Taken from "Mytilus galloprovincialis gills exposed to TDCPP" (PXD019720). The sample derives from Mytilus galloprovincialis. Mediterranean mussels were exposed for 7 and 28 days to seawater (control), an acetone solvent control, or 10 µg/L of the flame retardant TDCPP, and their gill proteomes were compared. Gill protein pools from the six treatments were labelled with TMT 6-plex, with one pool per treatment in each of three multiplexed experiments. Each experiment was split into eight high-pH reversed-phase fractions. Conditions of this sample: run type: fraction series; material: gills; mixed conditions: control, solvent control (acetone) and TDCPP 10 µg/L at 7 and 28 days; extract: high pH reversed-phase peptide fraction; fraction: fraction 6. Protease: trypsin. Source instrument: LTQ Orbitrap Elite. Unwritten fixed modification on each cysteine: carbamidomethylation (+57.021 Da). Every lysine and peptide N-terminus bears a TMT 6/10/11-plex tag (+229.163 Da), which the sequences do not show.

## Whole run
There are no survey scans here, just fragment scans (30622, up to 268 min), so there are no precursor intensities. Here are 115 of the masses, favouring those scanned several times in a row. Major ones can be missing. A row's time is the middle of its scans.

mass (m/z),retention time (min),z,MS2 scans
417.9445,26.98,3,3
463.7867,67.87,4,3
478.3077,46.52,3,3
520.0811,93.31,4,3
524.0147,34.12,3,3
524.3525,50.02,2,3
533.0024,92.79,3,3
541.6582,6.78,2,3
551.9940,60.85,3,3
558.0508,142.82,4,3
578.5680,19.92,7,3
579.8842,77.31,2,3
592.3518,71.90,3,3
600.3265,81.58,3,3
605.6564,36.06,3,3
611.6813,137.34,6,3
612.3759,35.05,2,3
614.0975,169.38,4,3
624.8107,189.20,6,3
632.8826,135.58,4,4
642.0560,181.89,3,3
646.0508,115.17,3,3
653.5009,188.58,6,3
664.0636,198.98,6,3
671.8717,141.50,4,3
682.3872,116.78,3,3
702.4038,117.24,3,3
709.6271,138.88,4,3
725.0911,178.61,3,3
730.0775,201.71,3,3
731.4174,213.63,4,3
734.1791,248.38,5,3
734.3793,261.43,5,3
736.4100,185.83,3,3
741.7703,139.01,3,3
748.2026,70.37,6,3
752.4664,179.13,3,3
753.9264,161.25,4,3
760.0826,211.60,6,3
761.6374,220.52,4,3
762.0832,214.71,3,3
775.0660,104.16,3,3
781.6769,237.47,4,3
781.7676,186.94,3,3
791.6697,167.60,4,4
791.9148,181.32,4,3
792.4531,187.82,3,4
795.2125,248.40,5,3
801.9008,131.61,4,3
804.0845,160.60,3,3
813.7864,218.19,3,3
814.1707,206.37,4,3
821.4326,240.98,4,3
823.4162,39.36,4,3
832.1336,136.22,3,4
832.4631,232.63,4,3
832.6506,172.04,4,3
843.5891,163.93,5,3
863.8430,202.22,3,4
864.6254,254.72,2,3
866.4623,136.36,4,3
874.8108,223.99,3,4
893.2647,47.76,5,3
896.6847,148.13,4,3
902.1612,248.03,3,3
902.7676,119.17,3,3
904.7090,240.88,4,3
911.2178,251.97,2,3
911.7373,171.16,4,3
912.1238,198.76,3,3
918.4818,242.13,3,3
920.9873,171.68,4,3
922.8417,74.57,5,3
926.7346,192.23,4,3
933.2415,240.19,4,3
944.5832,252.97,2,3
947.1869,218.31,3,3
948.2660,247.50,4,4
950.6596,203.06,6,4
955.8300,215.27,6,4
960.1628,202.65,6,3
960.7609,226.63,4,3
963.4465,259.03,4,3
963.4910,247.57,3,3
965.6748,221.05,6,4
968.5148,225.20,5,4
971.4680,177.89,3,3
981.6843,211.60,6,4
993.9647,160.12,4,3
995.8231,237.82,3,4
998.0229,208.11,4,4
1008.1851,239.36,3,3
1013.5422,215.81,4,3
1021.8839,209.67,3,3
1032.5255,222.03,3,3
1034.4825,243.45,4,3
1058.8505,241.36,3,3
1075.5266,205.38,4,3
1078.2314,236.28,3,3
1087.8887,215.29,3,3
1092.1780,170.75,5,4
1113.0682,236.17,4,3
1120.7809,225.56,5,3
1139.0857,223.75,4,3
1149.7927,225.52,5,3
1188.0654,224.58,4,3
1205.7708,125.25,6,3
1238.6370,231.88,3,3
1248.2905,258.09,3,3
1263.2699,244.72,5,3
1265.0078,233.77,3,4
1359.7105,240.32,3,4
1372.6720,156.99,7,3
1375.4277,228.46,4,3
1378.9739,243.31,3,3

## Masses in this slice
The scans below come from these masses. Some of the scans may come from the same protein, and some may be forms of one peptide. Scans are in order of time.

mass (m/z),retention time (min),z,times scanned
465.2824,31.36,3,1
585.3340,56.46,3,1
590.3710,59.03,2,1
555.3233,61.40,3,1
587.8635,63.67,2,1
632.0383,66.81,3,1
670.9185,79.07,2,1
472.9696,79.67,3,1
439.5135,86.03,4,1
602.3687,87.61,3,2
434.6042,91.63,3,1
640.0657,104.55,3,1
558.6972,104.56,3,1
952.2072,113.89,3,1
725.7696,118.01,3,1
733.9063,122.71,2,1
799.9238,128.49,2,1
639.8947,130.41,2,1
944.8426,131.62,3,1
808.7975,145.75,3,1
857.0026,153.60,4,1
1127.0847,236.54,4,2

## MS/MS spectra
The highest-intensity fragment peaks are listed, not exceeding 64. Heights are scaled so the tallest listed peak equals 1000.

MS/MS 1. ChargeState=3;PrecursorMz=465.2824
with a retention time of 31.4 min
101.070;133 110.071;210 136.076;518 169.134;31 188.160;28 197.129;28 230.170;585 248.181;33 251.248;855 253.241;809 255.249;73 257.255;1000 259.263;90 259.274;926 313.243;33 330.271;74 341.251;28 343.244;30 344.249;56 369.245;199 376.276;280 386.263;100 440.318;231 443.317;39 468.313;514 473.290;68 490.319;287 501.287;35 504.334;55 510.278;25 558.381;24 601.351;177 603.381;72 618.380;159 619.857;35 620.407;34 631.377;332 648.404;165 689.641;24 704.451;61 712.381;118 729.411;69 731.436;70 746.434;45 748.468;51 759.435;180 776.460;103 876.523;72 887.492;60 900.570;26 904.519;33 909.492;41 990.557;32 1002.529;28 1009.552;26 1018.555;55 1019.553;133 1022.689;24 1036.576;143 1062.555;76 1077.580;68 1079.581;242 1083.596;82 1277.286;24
Peptide call: RVYQQNK (prob. 0.99)
From: Eukaryotic translation initiation factor 3 subunit D (MGAL_10B036759, A0A8B6EC57)
Assigned peaks:
mz,ion
376.28,y1
490.32,y2
618.38,y3
746.43,y4
909.49,y5
648.40,b3
776.46,b4
904.52,b5
1018.56,b6
473.29,y2-NH3
601.35,y3-NH3
729.41,y4-NH3
468.31,b2-NH3
631.38,b3-NH3
759.44,b4-NH3
887.49,b5-NH3
620.41,a3
748.47,a4
876.52,a5
101.07,immonium Q
136.08,immonium Y
230.17,cleaved tag

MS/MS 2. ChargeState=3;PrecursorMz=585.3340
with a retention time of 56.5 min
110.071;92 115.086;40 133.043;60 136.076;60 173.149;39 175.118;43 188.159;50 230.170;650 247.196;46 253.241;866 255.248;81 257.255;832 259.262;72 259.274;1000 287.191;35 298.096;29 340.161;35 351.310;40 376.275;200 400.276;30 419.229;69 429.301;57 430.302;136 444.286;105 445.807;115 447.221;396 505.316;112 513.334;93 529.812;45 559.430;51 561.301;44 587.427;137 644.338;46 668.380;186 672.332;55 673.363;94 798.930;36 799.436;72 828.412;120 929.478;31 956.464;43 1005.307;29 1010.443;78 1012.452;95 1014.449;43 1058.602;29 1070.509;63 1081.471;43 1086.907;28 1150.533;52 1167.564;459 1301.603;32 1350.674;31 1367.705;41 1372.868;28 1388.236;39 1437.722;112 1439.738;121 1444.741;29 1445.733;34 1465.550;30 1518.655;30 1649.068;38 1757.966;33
Peptide call: KPNQCYEK (prob. 0.99)
From: THO complex subunit 1 (MGAL_10B002629, A0A8B6CGF5)
Assigned peaks:
mz,ion
376.28,y1
505.32,y2
668.38,y3
828.41,y4
956.46,y5
1070.51,y6
1167.56,y7
587.43,b1
1150.53,y7-NH3
559.43,a1
133.04,immonium C(cam)
136.08,immonium Y
230.17,cleaved tag

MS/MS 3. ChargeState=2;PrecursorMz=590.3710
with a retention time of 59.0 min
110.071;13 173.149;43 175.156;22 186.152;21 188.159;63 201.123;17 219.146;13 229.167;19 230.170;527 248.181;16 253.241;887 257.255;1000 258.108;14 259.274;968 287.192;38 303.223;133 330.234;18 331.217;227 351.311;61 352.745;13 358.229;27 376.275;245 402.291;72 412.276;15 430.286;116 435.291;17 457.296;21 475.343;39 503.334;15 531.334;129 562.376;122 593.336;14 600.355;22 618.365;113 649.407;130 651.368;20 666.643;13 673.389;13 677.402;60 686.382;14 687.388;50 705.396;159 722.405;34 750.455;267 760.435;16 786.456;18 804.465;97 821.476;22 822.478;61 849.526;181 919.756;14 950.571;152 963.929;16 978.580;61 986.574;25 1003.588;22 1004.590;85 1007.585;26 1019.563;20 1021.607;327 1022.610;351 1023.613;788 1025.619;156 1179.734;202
Peptide call: TVTSSVK (prob. 0.99)
From: Chromo domain-containing protein (MGAL_10B082718, A0A8B6CJE0)
Assigned peaks:
mz,ion
376.28,y1
475.34,y2
562.38,y3
649.41,y4
750.46,y5
849.53,y6
331.22,b1
430.29,b2
531.33,b3
618.37,b4
705.40,b5
804.47,b6
412.28,b2-H2O
600.36,b4-H2O
687.39,b5-H2O
786.46,b6-H2O
303.22,a1
402.29,a2
503.33,a3
677.40,a5
1179.73,precursor
230.17,cleaved tag

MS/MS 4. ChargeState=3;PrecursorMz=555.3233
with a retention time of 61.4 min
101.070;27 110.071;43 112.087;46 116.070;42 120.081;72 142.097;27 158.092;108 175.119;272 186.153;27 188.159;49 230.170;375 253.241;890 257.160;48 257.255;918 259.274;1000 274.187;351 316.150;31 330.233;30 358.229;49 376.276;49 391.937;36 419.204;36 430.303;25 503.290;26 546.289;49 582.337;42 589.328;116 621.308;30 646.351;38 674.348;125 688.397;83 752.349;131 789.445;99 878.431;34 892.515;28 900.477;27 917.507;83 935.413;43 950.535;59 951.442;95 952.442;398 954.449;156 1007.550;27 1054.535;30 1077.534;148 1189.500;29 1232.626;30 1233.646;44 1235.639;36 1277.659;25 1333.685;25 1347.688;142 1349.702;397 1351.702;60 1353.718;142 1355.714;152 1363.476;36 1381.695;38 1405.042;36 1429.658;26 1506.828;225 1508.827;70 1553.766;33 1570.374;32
Peptide call: KCQTVSVEVR (prob. 0.99)
From: K Homology domain-containing protein (MGAL_10B007732, A0A8B6CAW3)
Assigned peaks:
mz,ion
175.12,y1
274.19,y2
589.33,y5
688.40,y6
789.45,y7
917.51,y8
1077.53,y9
158.09,y1-NH3
257.16,y2-NH3
900.48,y8-NH3
101.07,immonium Q
112.09,immonium R-NH3
230.17,cleaved tag
Probable co-eluting peptide: QMGQFGGR/2 at m/z 555.29, with b3 546.29, y6 621.31, b4 674.35, y7 752.35

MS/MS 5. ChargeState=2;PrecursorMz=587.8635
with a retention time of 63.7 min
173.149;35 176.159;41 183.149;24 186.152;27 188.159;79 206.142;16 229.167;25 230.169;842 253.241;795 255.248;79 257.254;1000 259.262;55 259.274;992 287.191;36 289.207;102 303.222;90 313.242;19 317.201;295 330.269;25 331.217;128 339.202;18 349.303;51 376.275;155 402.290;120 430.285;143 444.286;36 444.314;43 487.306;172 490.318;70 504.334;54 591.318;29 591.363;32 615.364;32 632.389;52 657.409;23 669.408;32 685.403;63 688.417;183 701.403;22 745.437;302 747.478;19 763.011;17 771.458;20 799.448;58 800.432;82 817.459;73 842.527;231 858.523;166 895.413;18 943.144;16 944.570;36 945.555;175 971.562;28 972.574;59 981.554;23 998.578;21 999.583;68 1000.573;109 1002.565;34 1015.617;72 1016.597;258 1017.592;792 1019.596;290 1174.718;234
Peptide call: SLGPTNK (prob. 0.99)
From: Adducin (MGAL_10B092214, A0A8B6HF54)
Assigned peaks:
mz,ion
376.28,y1
490.32,y2
591.36,y3
688.42,y4
745.44,y5
858.52,y6
317.20,b1
430.29,b2
487.31,b3
685.40,b5
799.45,b6
289.21,a1
402.29,a2
657.41,a5
771.46,a6
1174.72,precursor
230.17,cleaved tag

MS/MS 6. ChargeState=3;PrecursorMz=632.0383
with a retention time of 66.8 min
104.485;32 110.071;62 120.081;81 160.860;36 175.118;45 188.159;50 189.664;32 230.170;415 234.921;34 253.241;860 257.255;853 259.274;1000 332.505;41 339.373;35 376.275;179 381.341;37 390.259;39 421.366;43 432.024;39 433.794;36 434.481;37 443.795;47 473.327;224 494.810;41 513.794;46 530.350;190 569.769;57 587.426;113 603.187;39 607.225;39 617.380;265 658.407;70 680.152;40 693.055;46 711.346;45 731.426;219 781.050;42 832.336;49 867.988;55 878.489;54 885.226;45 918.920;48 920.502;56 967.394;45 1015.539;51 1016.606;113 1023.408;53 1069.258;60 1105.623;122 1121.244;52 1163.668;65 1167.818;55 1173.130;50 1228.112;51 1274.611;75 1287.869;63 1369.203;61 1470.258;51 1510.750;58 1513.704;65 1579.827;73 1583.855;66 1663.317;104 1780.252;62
Peptide call: KTQAEFNSGPK (prob. 0.99)
From: Adaptin ear-binding coat-associated protein 1/2 (MGAL_10B057998, A0A8B6GGL2)
Assigned peaks:
mz,ion
376.28,y1
473.33,y2
530.35,y3
617.38,y4
731.43,y5
878.49,y6
587.43,b1
1016.61,b5
1163.67,b6
120.08,immonium F
230.17,cleaved tag

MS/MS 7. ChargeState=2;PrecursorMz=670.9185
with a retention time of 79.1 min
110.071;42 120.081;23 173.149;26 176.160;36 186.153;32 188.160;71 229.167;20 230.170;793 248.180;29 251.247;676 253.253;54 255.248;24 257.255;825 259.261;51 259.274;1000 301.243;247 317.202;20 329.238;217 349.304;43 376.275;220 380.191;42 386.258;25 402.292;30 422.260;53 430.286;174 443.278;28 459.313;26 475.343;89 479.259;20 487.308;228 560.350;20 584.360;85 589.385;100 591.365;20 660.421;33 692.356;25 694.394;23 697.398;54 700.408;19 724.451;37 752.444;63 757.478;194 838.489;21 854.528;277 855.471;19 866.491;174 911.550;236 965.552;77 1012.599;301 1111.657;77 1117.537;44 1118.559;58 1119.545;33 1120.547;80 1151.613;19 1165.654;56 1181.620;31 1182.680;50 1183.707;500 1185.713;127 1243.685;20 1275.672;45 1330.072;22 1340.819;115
Peptide call: VTGPPANVK (prob. 0.99)
From: K Homology domain-containing protein (MGAL_10B007732, A0A8B6CAW3)
Assigned peaks:
mz,ion
376.28,y1
475.34,y2
589.39,y3
660.42,y4
757.48,y5
854.53,y6
911.55,y7
1012.60,y8
329.24,b1
430.29,b2
487.31,b3
584.36,b4
752.44,b6
866.49,b7
965.55,b8
301.24,a1
402.29,a2
459.31,a3
724.45,a6
380.19,internal-PPAN
479.26,internal-PPANV
230.17,cleaved tag

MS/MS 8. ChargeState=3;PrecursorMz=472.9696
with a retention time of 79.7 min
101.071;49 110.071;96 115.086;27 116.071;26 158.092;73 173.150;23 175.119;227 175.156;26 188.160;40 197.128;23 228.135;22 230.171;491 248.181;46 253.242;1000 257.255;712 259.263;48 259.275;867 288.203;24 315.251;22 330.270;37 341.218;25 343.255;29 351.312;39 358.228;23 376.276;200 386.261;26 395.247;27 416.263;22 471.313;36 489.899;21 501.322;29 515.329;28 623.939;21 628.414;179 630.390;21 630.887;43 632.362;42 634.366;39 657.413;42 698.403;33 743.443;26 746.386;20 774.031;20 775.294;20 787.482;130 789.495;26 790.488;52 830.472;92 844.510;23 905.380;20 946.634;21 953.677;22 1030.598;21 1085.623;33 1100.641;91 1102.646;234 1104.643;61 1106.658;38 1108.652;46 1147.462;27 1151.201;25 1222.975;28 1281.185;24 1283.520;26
Peptide call: KSDIVQLR (prob. 0.85); else KSDLVQLR (prob. 0.05)
I/L variants: identical fragment masses.
From: K Homology domain-containing protein (MGAL_10B007732, A0A8B6CAW3)
Assigned peaks under the best match:
mz,ion
175.12,y1
288.20,y2
416.26,y3
515.33,y4
628.41,y5
743.44,y6
830.47,y7
395.25,b3²⁺
501.32,b5²⁺
158.09,y1-NH3
101.07,immonium Q
230.17,cleaved tag

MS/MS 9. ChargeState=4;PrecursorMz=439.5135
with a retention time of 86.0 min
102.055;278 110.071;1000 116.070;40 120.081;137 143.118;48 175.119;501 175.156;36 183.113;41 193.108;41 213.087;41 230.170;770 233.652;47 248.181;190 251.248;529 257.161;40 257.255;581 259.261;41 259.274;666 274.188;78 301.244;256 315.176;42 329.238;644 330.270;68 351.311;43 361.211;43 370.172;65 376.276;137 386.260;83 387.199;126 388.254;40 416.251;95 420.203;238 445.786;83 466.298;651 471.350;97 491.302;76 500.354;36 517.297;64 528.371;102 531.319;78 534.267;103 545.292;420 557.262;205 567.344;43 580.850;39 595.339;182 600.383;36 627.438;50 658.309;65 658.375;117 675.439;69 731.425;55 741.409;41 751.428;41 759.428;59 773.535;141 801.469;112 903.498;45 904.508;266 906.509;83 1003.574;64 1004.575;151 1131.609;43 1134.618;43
Peptide call: VHEVGIKFPDR (prob. 0.99)
From: K Homology domain-containing protein (MGAL_10B007732, A0A8B6CAW3)
Assigned peaks:
mz,ion
175.12,y1
387.20,y3
534.27,y4
531.32,y7²⁺
580.85,y8²⁺
329.24,b1
466.30,b2
233.65,b2²⁺
595.34,b3
751.43,b5
370.17,y3-NH3
301.24,a1
567.34,a3
528.37,internal-GIK
627.44,internal-VGIK
675.44,internal-GIKF
102.06,immonium E
110.07,immonium H
120.08,immonium F
230.17,cleaved tag

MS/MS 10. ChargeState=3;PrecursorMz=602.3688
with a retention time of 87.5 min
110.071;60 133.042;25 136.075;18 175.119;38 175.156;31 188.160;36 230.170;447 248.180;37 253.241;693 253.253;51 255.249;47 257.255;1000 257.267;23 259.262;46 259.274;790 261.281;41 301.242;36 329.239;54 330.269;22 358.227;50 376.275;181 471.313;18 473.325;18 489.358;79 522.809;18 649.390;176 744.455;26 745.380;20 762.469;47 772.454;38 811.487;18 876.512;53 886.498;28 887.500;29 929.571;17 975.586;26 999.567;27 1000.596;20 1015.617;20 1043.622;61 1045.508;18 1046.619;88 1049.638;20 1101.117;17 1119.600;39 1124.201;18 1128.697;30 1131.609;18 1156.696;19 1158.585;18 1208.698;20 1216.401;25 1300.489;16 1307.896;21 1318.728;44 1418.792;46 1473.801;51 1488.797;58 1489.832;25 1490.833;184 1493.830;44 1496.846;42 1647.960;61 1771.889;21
Peptide call: VKNENICIK (prob. 0.90)
From: Metabotropic glutamate receptor 6/7/8 (MGAL_10B050095, A0A8B6C0J2)
Assigned peaks:
mz,ion
376.28,y1
489.36,y2
649.39,y3
762.47,y4
876.51,y5
1119.60,y7
329.24,b1
929.57,b4
1043.62,b5
1156.70,b6
301.24,a1
133.04,immonium C(cam)
230.17,cleaved tag

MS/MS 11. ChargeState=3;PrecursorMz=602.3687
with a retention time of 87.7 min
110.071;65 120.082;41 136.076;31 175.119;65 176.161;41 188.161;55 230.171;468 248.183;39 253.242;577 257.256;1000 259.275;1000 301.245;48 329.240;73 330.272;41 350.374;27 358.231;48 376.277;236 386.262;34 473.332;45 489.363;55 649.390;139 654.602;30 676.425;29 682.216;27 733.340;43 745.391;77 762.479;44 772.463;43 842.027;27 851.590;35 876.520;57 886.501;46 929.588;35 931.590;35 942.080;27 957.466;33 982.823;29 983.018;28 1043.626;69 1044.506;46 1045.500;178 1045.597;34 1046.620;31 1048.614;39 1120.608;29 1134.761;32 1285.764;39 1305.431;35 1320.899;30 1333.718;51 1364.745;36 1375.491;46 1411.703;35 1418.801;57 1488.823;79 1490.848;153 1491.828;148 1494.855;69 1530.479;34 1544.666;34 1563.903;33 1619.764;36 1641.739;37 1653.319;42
Same precursor as scan 10 and at about the same time. The peaks in common include that scan's b1, b4, b5, y1, y2, y3, y4 and y5.
Peptide call: VKNENICIK (prob. 0.90)
From: Metabotropic glutamate receptor 6/7/8 (MGAL_10B050095, A0A8B6C0J2)
Assigned peaks:
mz,ion
376.28,y1
489.36,y2
649.39,y3
762.48,y4
876.52,y5
329.24,b1
929.59,b4
1043.63,b5
301.25,a1
230.17,cleaved tag

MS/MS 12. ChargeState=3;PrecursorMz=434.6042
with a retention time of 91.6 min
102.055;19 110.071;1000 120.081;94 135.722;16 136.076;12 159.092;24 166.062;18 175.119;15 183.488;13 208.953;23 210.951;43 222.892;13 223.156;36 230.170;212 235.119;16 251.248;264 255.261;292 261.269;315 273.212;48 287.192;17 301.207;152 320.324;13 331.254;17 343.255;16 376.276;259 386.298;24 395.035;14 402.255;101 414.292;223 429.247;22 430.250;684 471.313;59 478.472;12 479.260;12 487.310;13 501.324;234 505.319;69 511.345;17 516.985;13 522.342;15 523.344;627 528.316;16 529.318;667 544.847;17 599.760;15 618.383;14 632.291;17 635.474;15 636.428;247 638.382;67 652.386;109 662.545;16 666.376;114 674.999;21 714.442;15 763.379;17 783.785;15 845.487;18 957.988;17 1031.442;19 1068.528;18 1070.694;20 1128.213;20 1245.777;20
Peptide call: AEVHIFK (prob. 0.98)
From: K Homology domain-containing protein (MGAL_10B007732, A0A8B6CAW3)
Assigned peaks:
mz,ion
376.28,y1
523.34,y2
636.43,y3
301.21,b1
430.25,b2
529.32,b3
666.38,b4
273.21,a1
402.26,a2
501.32,a3
638.38,a4
479.26,internal-EVHI
102.06,immonium E
110.07,immonium H
120.08,immonium F
230.17,cleaved tag

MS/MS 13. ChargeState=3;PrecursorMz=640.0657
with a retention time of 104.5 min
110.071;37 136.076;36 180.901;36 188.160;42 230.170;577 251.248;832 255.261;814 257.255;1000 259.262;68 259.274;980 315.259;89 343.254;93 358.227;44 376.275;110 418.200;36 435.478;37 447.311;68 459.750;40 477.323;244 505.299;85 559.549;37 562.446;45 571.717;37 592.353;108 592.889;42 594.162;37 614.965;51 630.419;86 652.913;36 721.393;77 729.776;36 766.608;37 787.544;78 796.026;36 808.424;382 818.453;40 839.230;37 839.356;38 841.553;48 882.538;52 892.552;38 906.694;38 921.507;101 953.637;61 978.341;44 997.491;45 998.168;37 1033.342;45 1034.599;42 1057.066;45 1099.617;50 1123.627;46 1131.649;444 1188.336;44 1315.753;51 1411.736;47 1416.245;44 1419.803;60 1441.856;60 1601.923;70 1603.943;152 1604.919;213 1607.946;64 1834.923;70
Peptide call: ISKPLISEDTK (prob. 0.99)
From: Retinal-binding protein (MGAL_10B058381, A0A8B6G2I6)
Assigned peaks:
mz,ion
376.28,y1
477.32,y2
592.35,y3
721.39,y4
808.42,y5
921.51,y6
1034.60,y7
1131.65,y8
343.25,b1
787.54,b3
1441.86,b9
315.26,a1
230.17,cleaved tag

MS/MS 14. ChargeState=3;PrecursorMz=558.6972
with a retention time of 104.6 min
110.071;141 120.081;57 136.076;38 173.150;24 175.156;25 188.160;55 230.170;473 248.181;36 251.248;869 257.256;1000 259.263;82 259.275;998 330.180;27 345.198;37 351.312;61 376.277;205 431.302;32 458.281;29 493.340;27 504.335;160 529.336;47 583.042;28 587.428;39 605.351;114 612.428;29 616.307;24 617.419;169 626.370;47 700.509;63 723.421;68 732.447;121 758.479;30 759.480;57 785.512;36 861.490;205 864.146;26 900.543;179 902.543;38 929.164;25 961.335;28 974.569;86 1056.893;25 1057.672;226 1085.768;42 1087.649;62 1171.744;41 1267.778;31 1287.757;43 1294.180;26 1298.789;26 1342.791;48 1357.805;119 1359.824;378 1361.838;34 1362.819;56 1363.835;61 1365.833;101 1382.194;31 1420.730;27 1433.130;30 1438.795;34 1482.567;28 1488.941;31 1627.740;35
Peptide call: KLIEDIQK (prob. 0.99)
From: K Homology domain-containing protein (MGAL_10B007732, A0A8B6CAW3)
Assigned peaks:
mz,ion
376.28,y1
504.34,y2
617.42,y3
732.45,y4
861.49,y5
974.57,y6
1087.65,y7
587.43,b1
700.51,b2
1057.67,b5
529.34,b5²⁺
1298.79,b7
230.17,cleaved tag

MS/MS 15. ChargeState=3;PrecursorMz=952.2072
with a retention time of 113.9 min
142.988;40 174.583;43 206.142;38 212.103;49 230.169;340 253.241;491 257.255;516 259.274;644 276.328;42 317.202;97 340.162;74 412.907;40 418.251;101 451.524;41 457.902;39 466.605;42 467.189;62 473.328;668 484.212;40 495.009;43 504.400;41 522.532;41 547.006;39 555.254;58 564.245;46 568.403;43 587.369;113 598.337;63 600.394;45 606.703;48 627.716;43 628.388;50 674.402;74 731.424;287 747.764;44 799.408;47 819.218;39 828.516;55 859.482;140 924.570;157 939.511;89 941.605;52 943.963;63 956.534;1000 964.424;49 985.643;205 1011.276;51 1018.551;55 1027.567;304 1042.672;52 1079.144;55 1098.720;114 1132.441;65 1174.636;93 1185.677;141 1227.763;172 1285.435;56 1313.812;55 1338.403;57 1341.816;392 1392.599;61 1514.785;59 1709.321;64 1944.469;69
Peptide call: STPIKIENPNQFAPQGSNPK (prob. 0.99)
From: Adducin (MGAL_10B092214, A0A8B6HF54)
Assigned peaks:
mz,ion
473.33,y2
587.37,y3
674.40,y4
731.42,y5
859.48,y6
956.53,y7
1027.57,y8
1174.64,y9
317.20,b1
418.25,b2
628.39,b4
985.64,b5
1098.72,b6
1227.76,b7
1341.82,b8
939.51,y7-NH3
600.39,a4
1313.81,a8
212.10,internal-NP
340.16,internal-PNQ
484.21,internal-PQGSN
568.40,internal-PIK
924.57,internal-PIKIEN
230.17,cleaved tag

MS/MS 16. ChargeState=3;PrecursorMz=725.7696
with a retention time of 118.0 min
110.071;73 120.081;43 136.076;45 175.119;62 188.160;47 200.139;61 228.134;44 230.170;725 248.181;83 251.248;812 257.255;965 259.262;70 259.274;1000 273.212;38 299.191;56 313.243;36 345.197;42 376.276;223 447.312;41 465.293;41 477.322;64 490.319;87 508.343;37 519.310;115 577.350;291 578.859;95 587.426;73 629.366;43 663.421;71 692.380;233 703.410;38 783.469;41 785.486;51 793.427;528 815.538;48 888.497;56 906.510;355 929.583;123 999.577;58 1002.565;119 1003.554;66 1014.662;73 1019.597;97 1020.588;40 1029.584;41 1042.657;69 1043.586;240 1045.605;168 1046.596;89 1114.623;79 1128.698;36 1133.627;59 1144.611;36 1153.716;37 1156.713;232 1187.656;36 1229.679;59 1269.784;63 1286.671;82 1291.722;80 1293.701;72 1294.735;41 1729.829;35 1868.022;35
Peptide call: KVENLNLLTDSNK (prob. 0.99)
From: Nucleoprotein TPR (MGAL_10B042944, A0A8B6CXG1)
Assigned peaks:
mz,ion
376.28,y1
490.32,y2
577.35,y3
692.38,y4
793.43,y5
906.51,y6
1019.60,y7
1133.63,y8
587.43,b1
815.54,b3
929.58,b4
465.29,b4²⁺
1042.66,b5
1156.71,b6
578.86,b6²⁺
1269.78,b7
888.50,y6-H2O
1002.57,y7-NH3
1229.68,y9-NH3
230.17,cleaved tag

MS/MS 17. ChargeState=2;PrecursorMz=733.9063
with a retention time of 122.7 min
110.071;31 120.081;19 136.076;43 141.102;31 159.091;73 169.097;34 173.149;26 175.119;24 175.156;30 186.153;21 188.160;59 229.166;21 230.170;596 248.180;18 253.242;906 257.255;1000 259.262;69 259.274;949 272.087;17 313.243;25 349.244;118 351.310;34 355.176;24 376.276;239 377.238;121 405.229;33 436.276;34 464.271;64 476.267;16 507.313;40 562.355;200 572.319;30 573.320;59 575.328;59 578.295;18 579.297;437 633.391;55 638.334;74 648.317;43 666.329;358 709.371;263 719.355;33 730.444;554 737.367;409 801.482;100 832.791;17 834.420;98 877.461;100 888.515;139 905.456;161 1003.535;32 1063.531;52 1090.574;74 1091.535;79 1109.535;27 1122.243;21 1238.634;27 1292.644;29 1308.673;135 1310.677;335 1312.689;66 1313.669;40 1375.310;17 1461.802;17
Peptide call: FSDSAPAWK (prob. 0.99)
From: Chromo domain-containing protein (MGAL_10B082718, A0A8B6CJE0)
Assigned peaks:
mz,ion
376.28,y1
562.36,y2
633.39,y3
730.44,y4
801.48,y5
888.52,y6
1003.54,y7
1090.57,y8
377.24,b1
464.27,b2
579.30,b3
666.33,b4
737.37,b5
834.42,b6
905.46,b7
1091.54,b8
648.32,b4-H2O
719.36,b5-H2O
349.24,a1
436.28,a2
638.33,a4
709.37,a5
877.46,a7
355.18,internal-PAW
120.08,immonium F
159.09,immonium W
230.17,cleaved tag

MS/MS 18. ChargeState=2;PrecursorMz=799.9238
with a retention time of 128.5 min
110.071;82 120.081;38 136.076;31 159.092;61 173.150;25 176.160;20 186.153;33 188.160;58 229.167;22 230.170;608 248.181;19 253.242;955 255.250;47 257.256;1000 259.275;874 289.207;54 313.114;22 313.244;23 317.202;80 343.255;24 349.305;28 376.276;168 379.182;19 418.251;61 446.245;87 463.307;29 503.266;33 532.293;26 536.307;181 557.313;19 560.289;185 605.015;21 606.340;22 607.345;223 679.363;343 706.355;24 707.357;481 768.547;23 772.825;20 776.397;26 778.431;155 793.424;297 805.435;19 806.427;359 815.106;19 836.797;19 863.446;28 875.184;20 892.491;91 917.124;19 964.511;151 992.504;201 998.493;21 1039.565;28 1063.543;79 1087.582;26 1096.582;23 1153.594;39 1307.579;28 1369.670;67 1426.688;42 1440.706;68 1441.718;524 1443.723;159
Peptide call: SEGGFVWACK (prob. 0.99)
From: isocitrate dehydrogenase (NADP(+)) (MGAL_10B082744, A0A8B6C864)
Assigned peaks:
mz,ion
376.28,y1
536.31,y2
607.35,y3
793.42,y4
892.49,y5
1039.57,y6
1096.58,y7
1153.59,y8
317.20,b1
446.25,b2
503.27,b3
560.29,b4
707.36,b5
806.43,b6
992.50,b7
1063.54,b8
776.40,y4-NH3
289.21,a1
418.25,a2
532.29,a4
679.36,a5
778.43,a6
964.51,a7
120.08,immonium F
159.09,immonium W
230.17,cleaved tag

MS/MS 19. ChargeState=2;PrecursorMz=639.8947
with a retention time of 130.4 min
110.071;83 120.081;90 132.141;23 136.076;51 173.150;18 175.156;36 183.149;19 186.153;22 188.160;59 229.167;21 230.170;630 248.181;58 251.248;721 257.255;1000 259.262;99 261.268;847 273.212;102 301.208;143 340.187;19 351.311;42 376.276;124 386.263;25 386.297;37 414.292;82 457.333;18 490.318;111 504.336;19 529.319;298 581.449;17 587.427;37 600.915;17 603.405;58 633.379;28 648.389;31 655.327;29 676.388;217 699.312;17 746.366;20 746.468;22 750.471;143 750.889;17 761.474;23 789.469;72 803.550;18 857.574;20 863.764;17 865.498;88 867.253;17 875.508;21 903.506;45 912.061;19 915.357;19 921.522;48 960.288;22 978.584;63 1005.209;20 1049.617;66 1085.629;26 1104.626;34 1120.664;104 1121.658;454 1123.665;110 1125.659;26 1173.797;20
Peptide call: AIDFINK (prob. 0.99)
From: Metabotropic glutamate receptor 6/7/8 (MGAL_10B050095, A0A8B6C0J2)
Assigned peaks:
mz,ion
376.28,y1
490.32,y2
603.41,y3
750.47,y4
865.50,y5
978.58,y6
301.21,b1
414.29,b2
529.32,b3
676.39,b4
789.47,b5
903.51,b6
273.21,a1
386.30,a2
648.39,a4
761.47,a5
120.08,immonium F
230.17,cleaved tag

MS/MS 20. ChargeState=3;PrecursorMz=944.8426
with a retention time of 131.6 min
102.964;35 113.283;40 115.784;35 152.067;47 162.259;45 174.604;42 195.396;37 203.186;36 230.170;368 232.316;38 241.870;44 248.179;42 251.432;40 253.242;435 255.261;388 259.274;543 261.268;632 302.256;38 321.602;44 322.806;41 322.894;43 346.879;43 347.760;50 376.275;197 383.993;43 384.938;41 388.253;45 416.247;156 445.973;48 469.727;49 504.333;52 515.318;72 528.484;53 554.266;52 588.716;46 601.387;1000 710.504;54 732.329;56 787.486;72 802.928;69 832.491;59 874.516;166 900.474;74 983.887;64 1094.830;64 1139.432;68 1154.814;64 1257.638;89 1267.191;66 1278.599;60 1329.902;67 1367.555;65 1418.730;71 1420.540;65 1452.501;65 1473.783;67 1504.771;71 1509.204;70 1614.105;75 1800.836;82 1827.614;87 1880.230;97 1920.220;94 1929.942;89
Peptide call: WVGKGPESDSWEAASSVPQK (prob. 0.90)
From: Chromo domain-containing protein (MGAL_10B082718, A0A8B6CJE0)
Assigned peaks:
mz,ion
376.28,y1
504.33,y2
601.39,y3
787.49,y5
874.52,y6
416.25,b1
515.32,b2
388.25,a1
230.17,cleaved tag

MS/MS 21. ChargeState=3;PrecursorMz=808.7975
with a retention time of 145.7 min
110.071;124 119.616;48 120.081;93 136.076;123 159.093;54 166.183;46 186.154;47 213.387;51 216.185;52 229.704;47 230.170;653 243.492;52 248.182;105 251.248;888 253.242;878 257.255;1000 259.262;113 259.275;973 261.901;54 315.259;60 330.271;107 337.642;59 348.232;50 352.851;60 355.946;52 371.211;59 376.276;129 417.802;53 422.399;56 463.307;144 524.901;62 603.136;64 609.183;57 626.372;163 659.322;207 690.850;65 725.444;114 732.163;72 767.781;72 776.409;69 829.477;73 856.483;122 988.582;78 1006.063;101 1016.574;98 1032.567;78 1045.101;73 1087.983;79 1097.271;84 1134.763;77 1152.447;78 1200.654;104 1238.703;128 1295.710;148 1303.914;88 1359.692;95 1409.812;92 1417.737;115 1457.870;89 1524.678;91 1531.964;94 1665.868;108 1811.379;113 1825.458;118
Peptide call: GEQDKLGPALTMVYSK (prob. 0.90)
From: K Homology domain-containing protein (MGAL_10B007732, A0A8B6CAW3)
Assigned peaks:
mz,ion
376.28,y1
463.31,y2
626.37,y3
725.44,y4
856.48,y5
1238.70,y9
1295.71,y10
659.32,b4
1016.57,b5
988.58,a5
136.08,immonium Y
230.17,cleaved tag

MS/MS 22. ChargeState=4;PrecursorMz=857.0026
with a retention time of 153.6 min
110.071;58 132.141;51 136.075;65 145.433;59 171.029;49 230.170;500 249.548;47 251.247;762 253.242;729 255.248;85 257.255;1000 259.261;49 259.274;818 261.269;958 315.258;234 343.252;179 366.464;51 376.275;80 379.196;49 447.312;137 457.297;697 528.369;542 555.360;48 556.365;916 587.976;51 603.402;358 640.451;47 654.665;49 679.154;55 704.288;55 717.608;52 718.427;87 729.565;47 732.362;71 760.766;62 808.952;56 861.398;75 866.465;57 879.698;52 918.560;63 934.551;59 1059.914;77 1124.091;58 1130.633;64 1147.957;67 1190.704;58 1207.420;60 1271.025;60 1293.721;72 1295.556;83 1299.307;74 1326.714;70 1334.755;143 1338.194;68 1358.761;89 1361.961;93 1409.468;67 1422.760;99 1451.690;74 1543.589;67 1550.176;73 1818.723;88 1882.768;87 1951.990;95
Peptide call: INVPPPSVMKDEIVISGDKDGVAK (prob. 0.90)
From: K Homology domain-containing protein (MGAL_10B007732, A0A8B6CAW3)
Assigned peaks:
mz,ion
376.28,y1
447.31,y2
603.40,y4
718.43,y5
1190.70,y7
1334.76,y9
343.25,b1
457.30,b2
556.37,b3
934.55,b7
315.26,a1
528.37,a3
379.20,internal-PPPS
230.17,cleaved tag

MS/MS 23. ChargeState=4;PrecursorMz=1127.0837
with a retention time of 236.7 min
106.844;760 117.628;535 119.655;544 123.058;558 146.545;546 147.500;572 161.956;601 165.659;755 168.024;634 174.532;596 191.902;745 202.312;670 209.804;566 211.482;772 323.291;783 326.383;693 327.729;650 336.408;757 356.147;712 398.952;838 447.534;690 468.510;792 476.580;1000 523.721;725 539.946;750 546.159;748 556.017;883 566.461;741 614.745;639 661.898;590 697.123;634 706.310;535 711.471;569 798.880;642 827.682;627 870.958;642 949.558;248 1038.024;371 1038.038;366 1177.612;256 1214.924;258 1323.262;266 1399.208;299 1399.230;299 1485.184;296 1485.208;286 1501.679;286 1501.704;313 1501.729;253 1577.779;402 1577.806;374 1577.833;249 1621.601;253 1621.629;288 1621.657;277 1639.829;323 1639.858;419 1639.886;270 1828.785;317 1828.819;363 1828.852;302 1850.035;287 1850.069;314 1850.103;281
Peptide call: unidentified

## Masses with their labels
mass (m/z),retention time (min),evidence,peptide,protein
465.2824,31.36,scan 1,RVYQQNK,Eukaryotic translation initiation factor 3 subunit D (A0A8B6EC57)
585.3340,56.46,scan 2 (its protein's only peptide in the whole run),KPNQCYEK,THO complex subunit 1 (A0A8B6CGF5) (rests on one peptide)
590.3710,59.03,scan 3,TVTSSVK,Chromo domain-containing protein (A0A8B6CJE0)
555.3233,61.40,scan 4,KCQTVSVEVR,K Homology domain-containing protein (A0A8B6CAW3)
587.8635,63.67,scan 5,SLGPTNK,Adducin (A0A8B6HF54)
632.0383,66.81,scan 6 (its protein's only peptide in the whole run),KTQAEFNSGPK,Adaptin ear-binding coat-associated protein 1/2 (A0A8B6GGL2) (rests on one peptide)
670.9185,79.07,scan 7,VTGPPANVK,K Homology domain-containing protein (A0A8B6CAW3)
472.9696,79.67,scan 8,KSDIVQLR,K Homology domain-containing protein (A0A8B6CAW3)
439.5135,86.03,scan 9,VHEVGIKFPDR,K Homology domain-containing protein (A0A8B6CAW3)
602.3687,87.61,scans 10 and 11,VKNENICIK,Metabotropic glutamate receptor 6/7/8 (A0A8B6C0J2)
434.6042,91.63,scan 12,AEVHIFK,K Homology domain-containing protein (A0A8B6CAW3)
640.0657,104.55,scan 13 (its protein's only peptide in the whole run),ISKPLISEDTK,Retinal-binding protein (A0A8B6G2I6) (rests on one peptide)
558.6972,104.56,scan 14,KLIEDIQK,K Homology domain-containing protein (A0A8B6CAW3)
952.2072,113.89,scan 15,STPIKIENPNQFAPQGSNPK,Adducin (A0A8B6HF54)
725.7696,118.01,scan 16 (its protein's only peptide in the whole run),KVENLNLLTDSNK,Nucleoprotein TPR (A0A8B6CXG1) (rests on one peptide)
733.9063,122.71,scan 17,FSDSAPAWK,Chromo domain-containing protein (A0A8B6CJE0)
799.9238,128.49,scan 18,SEGGFVWACK,isocitrate dehydrogenase (NADP(+)) (A0A8B6C864)
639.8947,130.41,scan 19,AIDFINK,Metabotropic glutamate receptor 6/7/8 (A0A8B6C0J2)
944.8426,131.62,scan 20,WVGKGPESDSWEAASSVPQK,Chromo domain-containing protein (A0A8B6CJE0)
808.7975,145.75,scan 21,GEQDKLGPALTMVYSK,K Homology domain-containing protein (A0A8B6CAW3)
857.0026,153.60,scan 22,INVPPPSVMKDEIVISGDKDGVAK,K Homology domain-containing protein (A0A8B6CAW3)
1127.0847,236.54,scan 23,not assigned,-

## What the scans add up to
- Scans 3, 17 and 20: 3 peptides of Chromo domain-containing protein (MGAL_10B082718, A0A8B6CJE0). These scans cover residues 23-42, 140-146 and 153-161 of its 236 residues.
- Scans 4, 7, 8, 9, 12, 14, 21 and 22: 8 peptides of K Homology domain-containing protein (MGAL_10B007732, A0A8B6CAW3). These scans cover residues 246-269, 284-293, 335-350, 540-547, 574-580, 631-638, 892-902 and 1018-1026 of its 1268 residues.
- Scans 5 and 15: 2 peptides of Adducin (MGAL_10B092214, A0A8B6HF54). These scans cover residues 275-281 and 477-496 of its 956 residues.
- Scans 10, 11 and 19: 2 peptides of Metabotropic glutamate receptor 6/7/8 (MGAL_10B050095, A0A8B6C0J2). These scans cover residues 95-101 and 212-220 of its 1127 residues.